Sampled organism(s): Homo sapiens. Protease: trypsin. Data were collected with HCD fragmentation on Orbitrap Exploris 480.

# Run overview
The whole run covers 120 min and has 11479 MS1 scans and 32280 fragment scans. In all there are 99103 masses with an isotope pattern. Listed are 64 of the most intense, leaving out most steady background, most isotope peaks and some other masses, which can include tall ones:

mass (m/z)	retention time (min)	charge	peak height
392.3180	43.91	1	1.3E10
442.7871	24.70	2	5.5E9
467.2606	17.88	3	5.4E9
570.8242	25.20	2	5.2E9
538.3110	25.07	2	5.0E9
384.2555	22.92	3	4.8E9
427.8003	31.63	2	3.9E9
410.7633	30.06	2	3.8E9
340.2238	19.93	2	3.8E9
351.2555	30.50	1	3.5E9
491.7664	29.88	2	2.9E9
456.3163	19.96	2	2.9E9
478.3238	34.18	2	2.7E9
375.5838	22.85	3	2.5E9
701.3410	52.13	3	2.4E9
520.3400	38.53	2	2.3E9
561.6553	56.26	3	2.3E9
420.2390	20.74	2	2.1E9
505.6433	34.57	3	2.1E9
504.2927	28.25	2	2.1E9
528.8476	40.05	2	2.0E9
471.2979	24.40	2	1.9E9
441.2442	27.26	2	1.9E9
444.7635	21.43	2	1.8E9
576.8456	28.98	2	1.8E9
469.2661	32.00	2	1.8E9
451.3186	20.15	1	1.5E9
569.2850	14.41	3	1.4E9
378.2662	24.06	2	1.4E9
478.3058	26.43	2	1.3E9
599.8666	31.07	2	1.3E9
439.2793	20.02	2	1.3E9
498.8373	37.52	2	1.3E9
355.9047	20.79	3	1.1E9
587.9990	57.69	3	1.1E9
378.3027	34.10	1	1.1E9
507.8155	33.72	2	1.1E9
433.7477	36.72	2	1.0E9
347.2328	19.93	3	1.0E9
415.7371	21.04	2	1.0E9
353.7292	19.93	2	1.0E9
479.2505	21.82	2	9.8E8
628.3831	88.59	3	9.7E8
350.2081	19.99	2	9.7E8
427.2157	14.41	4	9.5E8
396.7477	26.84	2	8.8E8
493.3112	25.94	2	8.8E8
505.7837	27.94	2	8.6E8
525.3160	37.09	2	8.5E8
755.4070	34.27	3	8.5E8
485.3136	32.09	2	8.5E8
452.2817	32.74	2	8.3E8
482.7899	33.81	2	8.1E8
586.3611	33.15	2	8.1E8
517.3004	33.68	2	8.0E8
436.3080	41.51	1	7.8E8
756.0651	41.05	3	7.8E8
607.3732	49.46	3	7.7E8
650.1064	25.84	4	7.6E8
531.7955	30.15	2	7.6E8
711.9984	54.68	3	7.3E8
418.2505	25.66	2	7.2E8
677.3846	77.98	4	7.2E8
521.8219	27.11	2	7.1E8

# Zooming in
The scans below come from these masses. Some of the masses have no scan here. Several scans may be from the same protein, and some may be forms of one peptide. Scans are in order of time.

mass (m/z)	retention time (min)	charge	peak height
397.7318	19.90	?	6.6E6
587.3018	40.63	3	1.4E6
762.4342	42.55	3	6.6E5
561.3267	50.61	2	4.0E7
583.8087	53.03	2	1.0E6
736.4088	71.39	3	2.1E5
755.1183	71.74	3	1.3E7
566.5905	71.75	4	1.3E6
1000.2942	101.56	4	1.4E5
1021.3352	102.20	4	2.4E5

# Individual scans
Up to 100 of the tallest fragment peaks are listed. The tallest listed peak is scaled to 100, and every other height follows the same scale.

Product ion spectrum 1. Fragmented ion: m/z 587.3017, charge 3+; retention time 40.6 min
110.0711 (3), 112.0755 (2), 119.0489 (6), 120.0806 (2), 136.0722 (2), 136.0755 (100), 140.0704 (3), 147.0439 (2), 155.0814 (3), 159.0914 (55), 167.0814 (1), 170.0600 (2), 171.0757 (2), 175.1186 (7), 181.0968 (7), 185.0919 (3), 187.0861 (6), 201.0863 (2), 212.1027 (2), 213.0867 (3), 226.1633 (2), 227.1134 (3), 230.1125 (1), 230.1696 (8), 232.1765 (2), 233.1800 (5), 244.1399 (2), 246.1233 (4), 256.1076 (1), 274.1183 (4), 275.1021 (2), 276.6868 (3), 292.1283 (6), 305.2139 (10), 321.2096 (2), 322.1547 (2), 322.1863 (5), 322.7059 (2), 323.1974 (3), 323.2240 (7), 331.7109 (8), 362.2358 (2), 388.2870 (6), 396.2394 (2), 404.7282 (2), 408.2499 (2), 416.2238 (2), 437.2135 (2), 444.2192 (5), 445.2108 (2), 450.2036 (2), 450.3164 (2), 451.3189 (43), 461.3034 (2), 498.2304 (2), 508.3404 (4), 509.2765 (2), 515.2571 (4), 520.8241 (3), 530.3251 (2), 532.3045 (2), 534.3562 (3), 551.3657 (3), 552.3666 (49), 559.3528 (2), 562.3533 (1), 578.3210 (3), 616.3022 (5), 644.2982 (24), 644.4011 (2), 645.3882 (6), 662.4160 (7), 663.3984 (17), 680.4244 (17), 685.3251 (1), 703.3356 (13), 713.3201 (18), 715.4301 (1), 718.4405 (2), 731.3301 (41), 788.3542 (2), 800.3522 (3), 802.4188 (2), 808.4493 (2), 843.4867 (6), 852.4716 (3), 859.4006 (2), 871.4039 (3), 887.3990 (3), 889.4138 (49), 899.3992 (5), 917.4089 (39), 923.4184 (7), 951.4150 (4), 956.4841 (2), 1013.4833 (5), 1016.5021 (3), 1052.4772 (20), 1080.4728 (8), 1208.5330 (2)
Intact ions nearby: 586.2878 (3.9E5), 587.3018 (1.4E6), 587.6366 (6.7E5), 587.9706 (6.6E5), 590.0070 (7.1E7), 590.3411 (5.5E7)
Proposed peptides:
  SRAEAESWYQTK(tmtpro) 0.99
Source protein: Keratin, type II cytoskeletal 6B (KRT6B, P04259) (or a close relative), a common contaminant
Fragment assignments: {"y1": 451.3189, "y1++": 226.1633, "y2": 552.3666, "y2++": 276.6868, "y3": 680.4244, "y4": 843.4867, "b2": 244.1399, "b4": 444.2192, "b5": 515.2571, "b6": 644.2982, "b7": 731.3301, "b8": 917.4089, "b9": 1080.4728, "b10": 1208.5330, "y2-H2O": 534.3562, "y3-H2O": 662.4160, "y3-NH3": 663.3984, "y3-H2O++": 331.7109, "b2-NH3": 227.1134, "b5-NH3": 498.2304, "b7-H2O": 713.3201, "b8-H2O": 899.3992, "b8-H2O++": 450.2036, "a4": 416.2238, "a6": 616.3022, "a7": 703.3356, "a8": 889.4138, "a9": 1052.4772, "internal-AE": 201.0863, "internal-QT-H2O": 212.1027, "internal-QT": 230.1125, "internal-SW-CO": 246.1233, "internal-SW-H2O": 256.1076, "internal-SW": 274.1183, "internal-YQ": 292.1283, "imm. Y": 136.0755, "imm. W": 159.0914, "tag ion": 305.2139}

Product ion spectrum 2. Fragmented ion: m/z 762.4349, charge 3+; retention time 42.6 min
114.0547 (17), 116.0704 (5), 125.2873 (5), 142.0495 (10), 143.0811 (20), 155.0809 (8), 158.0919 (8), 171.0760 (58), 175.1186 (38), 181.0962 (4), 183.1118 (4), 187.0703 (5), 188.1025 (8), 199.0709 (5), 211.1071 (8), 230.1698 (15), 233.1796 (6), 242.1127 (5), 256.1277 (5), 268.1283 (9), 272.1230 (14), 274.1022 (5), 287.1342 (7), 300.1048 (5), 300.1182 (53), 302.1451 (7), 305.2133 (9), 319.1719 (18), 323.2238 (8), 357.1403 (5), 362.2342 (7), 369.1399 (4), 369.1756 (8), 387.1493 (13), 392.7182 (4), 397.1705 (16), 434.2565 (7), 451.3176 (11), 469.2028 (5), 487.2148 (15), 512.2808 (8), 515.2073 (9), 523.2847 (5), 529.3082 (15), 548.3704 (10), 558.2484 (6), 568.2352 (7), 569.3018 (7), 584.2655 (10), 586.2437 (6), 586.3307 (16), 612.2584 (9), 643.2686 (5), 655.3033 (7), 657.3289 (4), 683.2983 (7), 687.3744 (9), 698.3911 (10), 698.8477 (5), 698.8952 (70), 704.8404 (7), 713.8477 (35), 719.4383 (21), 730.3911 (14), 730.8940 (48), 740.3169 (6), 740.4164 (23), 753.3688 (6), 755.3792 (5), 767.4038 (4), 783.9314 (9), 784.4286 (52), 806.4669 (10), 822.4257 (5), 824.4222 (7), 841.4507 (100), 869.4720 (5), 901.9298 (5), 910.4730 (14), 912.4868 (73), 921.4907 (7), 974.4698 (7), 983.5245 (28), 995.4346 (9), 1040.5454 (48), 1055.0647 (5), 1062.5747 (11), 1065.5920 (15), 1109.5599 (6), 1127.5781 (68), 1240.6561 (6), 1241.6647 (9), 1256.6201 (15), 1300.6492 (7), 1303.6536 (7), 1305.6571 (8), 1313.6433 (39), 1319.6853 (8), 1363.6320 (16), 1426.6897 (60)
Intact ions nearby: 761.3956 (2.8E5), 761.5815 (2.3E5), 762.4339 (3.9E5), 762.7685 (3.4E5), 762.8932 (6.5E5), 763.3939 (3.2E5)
Proposed peptides:
  (tmtpro)-ELK(tmtpro)EQQDSPGNK(tmtpro) 0.90
Source protein: Alpha-2-antiplasmin (SERPINF2, P08697)
Fragment assignments: {"y1": 451.3176, "y4": 719.4383, "y5": 806.4669, "y6": 921.4907, "b1": 434.2565, "b7++": 740.4164, "b8++": 783.9314, "tag ion": 305.2133}

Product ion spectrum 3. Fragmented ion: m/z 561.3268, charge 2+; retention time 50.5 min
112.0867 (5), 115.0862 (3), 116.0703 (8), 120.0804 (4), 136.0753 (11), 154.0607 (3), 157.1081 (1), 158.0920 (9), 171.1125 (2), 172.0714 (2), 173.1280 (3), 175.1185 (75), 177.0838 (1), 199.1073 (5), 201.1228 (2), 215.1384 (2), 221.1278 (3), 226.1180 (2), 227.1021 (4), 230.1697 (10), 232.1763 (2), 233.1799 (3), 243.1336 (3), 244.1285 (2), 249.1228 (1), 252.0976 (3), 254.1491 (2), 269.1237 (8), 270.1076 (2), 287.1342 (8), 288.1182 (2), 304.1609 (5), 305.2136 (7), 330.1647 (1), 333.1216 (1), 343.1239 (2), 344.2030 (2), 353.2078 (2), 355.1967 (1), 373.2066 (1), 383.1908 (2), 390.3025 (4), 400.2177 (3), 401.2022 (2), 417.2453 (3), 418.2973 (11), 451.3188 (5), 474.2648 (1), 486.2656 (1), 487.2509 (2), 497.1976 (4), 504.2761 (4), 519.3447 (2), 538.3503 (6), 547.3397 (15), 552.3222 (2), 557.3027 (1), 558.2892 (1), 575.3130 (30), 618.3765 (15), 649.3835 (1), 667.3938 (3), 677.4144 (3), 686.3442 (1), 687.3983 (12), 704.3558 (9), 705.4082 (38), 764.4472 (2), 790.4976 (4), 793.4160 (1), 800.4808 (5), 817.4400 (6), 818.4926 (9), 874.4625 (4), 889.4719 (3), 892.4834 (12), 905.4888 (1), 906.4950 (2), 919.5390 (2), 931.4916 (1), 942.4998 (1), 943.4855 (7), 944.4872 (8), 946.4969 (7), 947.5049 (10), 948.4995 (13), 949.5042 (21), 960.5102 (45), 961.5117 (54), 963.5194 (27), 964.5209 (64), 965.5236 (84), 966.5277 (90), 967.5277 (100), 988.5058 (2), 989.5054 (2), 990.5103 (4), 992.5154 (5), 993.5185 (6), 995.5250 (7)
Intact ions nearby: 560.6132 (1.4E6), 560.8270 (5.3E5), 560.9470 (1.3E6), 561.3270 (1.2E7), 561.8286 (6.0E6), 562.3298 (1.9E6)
Proposed peptides:
  (tmtpro)-LEASIER 0.50
  (tmtpro)-IEASLER 0.50
Source protein: Guanine nucleotide-binding protein G(I)/G(S)/G(O) subunit gamma-12 (GNG12, Q9UBI6) (or a close relative)
Fragment assignments for the leading candidate: {"y1": 175.1185, "y2": 304.1609, "y3": 417.2453, "y4": 504.2761, "y5": 575.3130, "y6": 704.3558, "b1": 418.2973, "b2": 547.3397, "b3": 618.3765, "b4": 705.4082, "b5": 818.4926, "y1-H2O": 157.1081, "y1-NH3": 158.0920, "y2-NH3": 287.1342, "y3-NH3": 400.2177, "y4-H2O": 486.2656, "y4-NH3": 487.2509, "y4-NH3++": 244.1285, "y5-H2O": 557.3027, "y5-NH3": 558.2892, "y6-H2O": 686.3442, "b4-H2O": 687.3983, "b5-H2O": 800.4808, "a1": 390.3025, "a2": 519.3447, "a4": 677.4144, "a5": 790.4976, "prec-H2O++": 552.3222, "internal-EAS-H2O": 270.1076, "internal-EAS": 288.1182, "internal-SIE": 330.1647, "internal-EASI": 401.2022, "imm. R-NH3": 112.0867, "tag ion": 305.2136}

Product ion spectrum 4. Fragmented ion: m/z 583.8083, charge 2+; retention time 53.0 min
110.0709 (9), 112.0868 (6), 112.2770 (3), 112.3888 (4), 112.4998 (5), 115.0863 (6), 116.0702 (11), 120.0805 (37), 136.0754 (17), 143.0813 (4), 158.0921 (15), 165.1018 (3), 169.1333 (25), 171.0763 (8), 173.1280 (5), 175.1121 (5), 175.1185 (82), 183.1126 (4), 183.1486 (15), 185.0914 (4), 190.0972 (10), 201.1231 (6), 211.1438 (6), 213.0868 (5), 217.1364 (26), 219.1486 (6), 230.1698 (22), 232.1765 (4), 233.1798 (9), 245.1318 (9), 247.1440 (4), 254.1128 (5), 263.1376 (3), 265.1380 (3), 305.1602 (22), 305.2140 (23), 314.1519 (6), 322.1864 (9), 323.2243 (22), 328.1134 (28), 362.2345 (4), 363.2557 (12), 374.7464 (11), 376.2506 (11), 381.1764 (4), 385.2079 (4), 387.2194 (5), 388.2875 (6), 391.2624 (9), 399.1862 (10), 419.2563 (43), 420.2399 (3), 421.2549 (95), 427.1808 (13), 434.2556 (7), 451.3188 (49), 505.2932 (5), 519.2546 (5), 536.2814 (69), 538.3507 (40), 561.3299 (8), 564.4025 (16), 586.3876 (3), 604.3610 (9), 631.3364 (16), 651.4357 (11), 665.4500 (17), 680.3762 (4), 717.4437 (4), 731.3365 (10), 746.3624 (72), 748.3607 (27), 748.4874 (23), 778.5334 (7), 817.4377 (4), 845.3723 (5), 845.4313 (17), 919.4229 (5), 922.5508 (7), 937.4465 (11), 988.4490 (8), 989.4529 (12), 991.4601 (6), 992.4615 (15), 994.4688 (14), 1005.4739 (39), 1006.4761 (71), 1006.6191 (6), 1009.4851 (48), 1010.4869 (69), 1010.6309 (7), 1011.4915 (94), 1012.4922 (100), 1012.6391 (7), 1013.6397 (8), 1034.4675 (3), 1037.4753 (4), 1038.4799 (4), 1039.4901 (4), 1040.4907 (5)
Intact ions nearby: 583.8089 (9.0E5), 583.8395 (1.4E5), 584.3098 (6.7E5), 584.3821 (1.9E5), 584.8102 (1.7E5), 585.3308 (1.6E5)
Proposed peptides:
  (tmtpro)-NPDDVFR 0.98
Source protein: DnaJ homolog subfamily B member 6 (DNAJB6, O75190)
Fragment assignments: {"y1": 175.1185, "y2": 322.1864, "y3": 421.2549, "y4": 536.2814, "y6": 748.3607, "b1": 419.2563, "b3": 631.3364, "b4": 746.3624, "b5": 845.4313, "y1-NH3": 158.0921, "y2-NH3": 305.1602, "y4-NH3": 519.2546, "y6-NH3": 731.3365, "a1": 391.2624, "a5": 817.4377, "internal-PDD": 328.1134, "internal-PDDV": 427.1808, "imm. R-NH3": 112.0868, "imm. F": 120.0805, "tag ion": 305.2140}

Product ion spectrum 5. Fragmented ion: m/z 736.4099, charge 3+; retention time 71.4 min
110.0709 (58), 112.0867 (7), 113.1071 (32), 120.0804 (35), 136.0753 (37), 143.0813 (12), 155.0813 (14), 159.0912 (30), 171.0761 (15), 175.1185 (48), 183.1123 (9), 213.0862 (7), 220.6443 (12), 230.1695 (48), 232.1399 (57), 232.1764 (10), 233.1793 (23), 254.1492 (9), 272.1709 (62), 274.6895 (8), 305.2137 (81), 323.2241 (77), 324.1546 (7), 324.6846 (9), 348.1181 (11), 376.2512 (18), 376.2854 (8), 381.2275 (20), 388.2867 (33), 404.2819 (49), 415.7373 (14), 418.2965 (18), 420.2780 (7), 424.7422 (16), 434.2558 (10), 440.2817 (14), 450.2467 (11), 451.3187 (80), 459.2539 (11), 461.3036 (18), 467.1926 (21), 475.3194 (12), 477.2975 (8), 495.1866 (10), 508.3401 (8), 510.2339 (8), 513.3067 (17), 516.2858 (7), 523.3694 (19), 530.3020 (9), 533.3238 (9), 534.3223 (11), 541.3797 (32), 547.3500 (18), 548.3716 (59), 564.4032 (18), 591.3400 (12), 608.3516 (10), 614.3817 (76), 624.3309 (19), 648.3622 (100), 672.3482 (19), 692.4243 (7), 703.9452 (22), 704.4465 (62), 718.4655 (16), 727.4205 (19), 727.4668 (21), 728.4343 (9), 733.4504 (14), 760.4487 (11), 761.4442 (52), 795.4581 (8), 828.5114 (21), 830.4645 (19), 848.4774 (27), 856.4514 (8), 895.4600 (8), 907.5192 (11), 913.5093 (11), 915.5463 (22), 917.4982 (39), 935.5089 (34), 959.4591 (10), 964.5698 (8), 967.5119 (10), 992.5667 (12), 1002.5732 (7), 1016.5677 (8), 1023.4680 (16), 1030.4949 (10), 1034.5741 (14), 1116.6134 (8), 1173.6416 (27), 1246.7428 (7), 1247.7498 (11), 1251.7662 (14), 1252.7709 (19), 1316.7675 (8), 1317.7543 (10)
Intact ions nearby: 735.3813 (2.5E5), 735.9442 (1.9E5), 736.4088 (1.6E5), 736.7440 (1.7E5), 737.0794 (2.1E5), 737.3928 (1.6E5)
Proposed peptides:
  (tmtpro)-ATGGGLSSVGGGSSTIK(tmtpro)Y 0.99
Source protein: Keratin, type II cytoskeletal 6B (KRT6B, P04259) (or a close relative), a common contaminant
Fragment assignments: {"y2": 614.3817, "y3": 727.4668, "y4": 828.5114, "y5": 915.5463, "y6": 1002.5732, "y7++": 530.3020, "y8": 1116.6134, "y9": 1173.6416, "b1": 376.2512, "b2": 477.2975, "b3": 534.3223, "b4": 591.3400, "b5": 648.3622, "b6": 761.4442, "b7": 848.4774, "b8": 935.5089, "b9": 1034.5741, "b7-H2O": 830.4645, "b8-H2O": 917.4982, "b9-H2O": 1016.5677, "a6": 733.4504, "a8": 907.5192, "imm. Y": 136.0753, "tag ion": 305.2137}

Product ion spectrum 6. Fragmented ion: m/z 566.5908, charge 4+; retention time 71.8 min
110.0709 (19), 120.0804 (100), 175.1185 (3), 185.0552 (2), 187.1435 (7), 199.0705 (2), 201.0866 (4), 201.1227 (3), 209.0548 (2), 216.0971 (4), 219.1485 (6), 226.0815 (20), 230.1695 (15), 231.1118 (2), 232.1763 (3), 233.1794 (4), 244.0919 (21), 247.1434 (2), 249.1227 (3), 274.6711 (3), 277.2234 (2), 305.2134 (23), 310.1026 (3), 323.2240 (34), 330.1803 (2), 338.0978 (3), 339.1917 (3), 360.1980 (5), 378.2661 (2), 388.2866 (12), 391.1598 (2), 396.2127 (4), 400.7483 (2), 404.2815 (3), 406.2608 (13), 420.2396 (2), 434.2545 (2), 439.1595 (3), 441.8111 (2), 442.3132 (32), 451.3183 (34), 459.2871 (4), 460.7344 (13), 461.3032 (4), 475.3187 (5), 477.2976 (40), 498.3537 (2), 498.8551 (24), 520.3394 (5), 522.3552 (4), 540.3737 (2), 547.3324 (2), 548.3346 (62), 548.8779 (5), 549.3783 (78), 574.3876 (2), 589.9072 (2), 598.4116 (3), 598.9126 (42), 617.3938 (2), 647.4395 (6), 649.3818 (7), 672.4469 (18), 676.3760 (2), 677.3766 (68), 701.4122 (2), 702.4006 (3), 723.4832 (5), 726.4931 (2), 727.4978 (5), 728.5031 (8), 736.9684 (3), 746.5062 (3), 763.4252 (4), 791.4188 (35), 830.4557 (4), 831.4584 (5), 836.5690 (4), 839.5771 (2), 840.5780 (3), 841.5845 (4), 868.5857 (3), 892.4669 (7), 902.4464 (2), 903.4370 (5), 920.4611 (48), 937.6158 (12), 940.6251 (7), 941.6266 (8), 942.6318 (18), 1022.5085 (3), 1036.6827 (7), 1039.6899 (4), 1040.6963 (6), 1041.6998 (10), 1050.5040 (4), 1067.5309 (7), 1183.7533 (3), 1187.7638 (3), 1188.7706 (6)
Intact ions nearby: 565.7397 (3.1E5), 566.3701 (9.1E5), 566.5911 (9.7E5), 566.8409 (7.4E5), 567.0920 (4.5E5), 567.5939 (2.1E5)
Proposed peptides:
  (tmtpro)-TAAENEFVTLK(tmtpro)K(tmtpro) 0.99
Source protein: Keratin, type II cytoskeletal 6B (KRT6B, P04259) (or a close relative), a common contaminant
Fragment assignments: {"y1": 451.3183, "y2++": 442.3132, "y3++": 498.8551, "y4++": 549.3783, "y5++": 598.9126, "y6++": 672.4469, "y7++": 736.9684, "b1": 406.2608, "b2": 477.2976, "b3": 548.3346, "b4": 677.3766, "b5": 791.4188, "b6": 920.4611, "b7": 1067.5309, "y4-H2O++": 540.3737, "y5-H2O++": 589.9072, "b2-H2O": 459.2871, "b6-H2O": 902.4464, "b6-NH3": 903.4370, "b7-NH3": 1050.5040, "a1": 378.2661, "a3": 520.3394, "a4": 649.3818, "a5": 763.4252, "a6": 892.4669, "internal-AE": 201.0866, "internal-VT": 201.1227, "internal-EN-CO": 216.0971, "internal-FV-CO": 219.1485, "internal-EN-H2O": 226.0815, "internal-EN": 244.0919, "internal-FV": 247.1434, "internal-NEF": 391.1598, "internal-TLK(tmtpro)": 647.4395, "internal-VTLK(tmtpro)": 746.5062, "imm. F": 120.0804, "tag ion": 305.2134}

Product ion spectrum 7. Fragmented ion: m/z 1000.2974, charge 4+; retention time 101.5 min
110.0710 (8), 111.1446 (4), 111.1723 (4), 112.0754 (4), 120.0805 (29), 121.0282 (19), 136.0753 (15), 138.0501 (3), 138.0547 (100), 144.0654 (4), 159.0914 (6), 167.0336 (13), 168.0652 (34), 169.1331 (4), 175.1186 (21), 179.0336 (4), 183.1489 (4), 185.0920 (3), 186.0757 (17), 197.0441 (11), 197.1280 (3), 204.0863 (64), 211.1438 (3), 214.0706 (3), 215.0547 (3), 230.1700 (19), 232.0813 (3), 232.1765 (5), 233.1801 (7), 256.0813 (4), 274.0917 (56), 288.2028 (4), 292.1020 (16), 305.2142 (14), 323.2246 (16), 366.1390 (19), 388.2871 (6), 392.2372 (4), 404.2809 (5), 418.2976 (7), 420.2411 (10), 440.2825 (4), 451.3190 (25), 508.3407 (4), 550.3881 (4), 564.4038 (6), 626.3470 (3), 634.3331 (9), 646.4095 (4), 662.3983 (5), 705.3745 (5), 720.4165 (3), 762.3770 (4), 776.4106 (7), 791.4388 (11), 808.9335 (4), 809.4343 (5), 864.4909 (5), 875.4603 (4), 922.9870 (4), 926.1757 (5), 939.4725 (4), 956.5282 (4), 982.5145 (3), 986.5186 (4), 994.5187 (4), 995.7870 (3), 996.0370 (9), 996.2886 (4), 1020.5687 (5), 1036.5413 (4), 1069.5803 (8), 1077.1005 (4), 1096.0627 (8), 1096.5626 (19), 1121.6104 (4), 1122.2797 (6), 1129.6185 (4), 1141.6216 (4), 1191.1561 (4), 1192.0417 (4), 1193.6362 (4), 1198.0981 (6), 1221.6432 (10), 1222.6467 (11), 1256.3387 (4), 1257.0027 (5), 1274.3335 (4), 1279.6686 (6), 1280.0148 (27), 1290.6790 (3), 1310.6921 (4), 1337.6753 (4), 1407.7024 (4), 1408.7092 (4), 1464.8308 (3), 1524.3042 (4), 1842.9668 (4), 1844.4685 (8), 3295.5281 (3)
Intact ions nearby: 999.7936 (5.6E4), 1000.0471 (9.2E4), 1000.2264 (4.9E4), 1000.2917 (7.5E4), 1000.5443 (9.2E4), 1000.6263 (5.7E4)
Proposed peptides:
  (tmtpro)-DVDAAYMNK(tmtpro)VELQAK(tmtpro)ADTLTDEINFLR at M+2 0.85
  (tmtpro)-DVDAAYMNK(tmtpro)VELQ(deam)AK(tmtpro)ADTLTDEINFLR at M+1 0.15
Source protein: Keratin, type II cytoskeletal 6B (KRT6B, P04259) (or a close relative), a common contaminant
Fragment assignments for the leading candidate: {"y1": 175.1186, "y2": 288.2028, "y5": 662.3983, "y6": 791.4388, "y10": 1221.6432, "y12": 1407.7024, "y24+++": 1121.6104, "b1": 420.2411, "b3": 634.3331, "b4": 705.3745, "b5": 776.4106, "b6": 939.4725, "b9++": 808.9335, "b11++": 922.9870, "imm. F": 120.0805, "imm. Y": 136.0753, "tag ion": 305.2142, "b9++ isotope": 809.4343, "y10 isotope": 1222.6467, "y12 isotope": 1408.7092}

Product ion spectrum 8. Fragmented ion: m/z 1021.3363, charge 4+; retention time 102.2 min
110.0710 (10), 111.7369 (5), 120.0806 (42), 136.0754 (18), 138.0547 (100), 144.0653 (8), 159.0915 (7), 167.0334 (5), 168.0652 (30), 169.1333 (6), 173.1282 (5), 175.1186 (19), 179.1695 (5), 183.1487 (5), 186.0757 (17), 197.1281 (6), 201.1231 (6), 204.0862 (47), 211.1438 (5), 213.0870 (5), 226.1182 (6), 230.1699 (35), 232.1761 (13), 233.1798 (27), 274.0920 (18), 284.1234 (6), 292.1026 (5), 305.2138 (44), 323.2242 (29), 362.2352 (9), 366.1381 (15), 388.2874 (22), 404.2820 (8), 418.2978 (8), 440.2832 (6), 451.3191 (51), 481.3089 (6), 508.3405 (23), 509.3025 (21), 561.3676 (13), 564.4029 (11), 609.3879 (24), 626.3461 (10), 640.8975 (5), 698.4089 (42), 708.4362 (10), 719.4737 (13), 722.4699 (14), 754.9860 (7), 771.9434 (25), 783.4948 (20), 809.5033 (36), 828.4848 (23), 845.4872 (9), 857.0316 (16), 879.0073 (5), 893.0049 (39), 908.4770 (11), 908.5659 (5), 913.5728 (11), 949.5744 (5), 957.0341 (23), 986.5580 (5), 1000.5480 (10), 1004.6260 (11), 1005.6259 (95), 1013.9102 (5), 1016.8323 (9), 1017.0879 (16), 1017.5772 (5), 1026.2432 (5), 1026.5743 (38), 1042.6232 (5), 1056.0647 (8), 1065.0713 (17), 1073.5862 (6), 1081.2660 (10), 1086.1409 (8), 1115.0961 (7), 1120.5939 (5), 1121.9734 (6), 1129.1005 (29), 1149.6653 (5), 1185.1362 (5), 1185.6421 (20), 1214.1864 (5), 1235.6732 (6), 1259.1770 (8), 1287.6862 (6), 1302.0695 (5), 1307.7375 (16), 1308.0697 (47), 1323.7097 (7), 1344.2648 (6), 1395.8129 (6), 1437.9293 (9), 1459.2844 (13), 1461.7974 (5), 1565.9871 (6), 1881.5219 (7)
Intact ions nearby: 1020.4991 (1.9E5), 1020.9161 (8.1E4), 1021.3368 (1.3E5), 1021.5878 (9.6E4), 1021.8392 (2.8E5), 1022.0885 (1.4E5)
Proposed peptides:
  (tmtpro)-GFPIK(tmtpro)EDFLEQSEQLFGAK(tmtpro)PVSLTGK(tmtpro) 0.99
Source protein: Alpha-2-antiplasmin (SERPINF2, P08697)
Fragment assignments: {"y1": 451.3191, "y2": 508.3405, "y3": 609.3879, "y4": 722.4699, "y5": 809.5033, "y6": 908.5659, "y7": 1005.6259, "y8": 1437.9293, "y8++": 719.4737, "y9++": 754.9860, "y10": 1565.9871, "y10++": 783.4948, "y11++": 857.0316, "y12++": 913.5728, "y16++": 1149.6653, "y17++": 1214.1864, "y19++": 1344.2648, "y22+++": 1121.9734, "b1": 362.2352, "b2": 509.3025, "b6++": 640.8975, "b7": 1395.8129, "b7++": 698.4089, "b8++": 771.9434, "b9++": 828.4848, "b10++": 893.0049, "b11++": 957.0341, "b12++": 1000.5480, "b13++": 1065.0713, "b14++": 1129.1005, "b15++": 1185.6421, "b16++": 1259.1770, "b17++": 1287.6862, "b19+++": 1026.5743, "b13-H2O++": 1056.0647, "b14-NH3++": 1120.5939, "a2": 481.3089, "prec-H2O++++": 1016.8323, "prec-NH3++++": 1017.0879, "internal-PV-CO": 169.1333, "internal-SL-CO": 173.1282, "internal-PI-CO": 183.1487, "internal-PV": 197.1281, "internal-SL": 201.1231, "internal-PI": 211.1438, "internal-GAK(tmtpro)": 561.3676, "internal-FGAK(tmtpro)": 708.4362, "imm. F": 120.0806, "tag ion": 305.2138}

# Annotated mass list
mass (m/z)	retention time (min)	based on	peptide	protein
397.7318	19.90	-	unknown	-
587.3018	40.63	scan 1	SRAEAESWYQTK(tmtpro)	KRT6B (or a close relative), a contaminant
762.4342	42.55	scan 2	(tmtpro)-ELK(tmtpro)EQQDSPGNK(tmtpro)	SERPINF2
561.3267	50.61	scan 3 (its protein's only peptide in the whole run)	(tmtpro)-LEASIER (I or L uncertain)	GNG12 (or a close relative) (rests on one peptide)
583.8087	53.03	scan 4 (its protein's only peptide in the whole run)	(tmtpro)-NPDDVFR	DNAJB6 (rests on one peptide)
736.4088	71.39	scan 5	(tmtpro)-ATGGGLSSVGGGSSTIK(tmtpro)Y	KRT6B (or a close relative), a contaminant
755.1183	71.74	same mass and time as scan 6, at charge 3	(tmtpro)-TAAENEFVTLK(tmtpro)K(tmtpro)	KRT6B (or a close relative), a contaminant
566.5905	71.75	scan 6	(tmtpro)-TAAENEFVTLK(tmtpro)K(tmtpro)	KRT6B (or a close relative), a contaminant
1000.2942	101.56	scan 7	(tmtpro)-DVDAAYMNK(tmtpro)VELQAK(tmtpro)ADTLTDEINFLR at M+2	KRT6B (or a close relative), a contaminant
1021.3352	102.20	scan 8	(tmtpro)-GFPIK(tmtpro)EDFLEQSEQLFGAK(tmtpro)PVSLTGK(tmtpro)	SERPINF2

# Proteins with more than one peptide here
- Scans 1, 5, 6 and 7: 4 peptides of Keratin, type II cytoskeletal 6B (KRT6B, P04259), a common contaminant. These scans cover residues 261-299, 348-359 and 534-551 of its 564 residues. 3 of the peptides could also come from a close relative.
- Scans 2 and 8: 2 peptides of Alpha-2-antiplasmin (SERPINF2, P08697). These scans cover residues 171-196 and 443-454 of its 491 residues.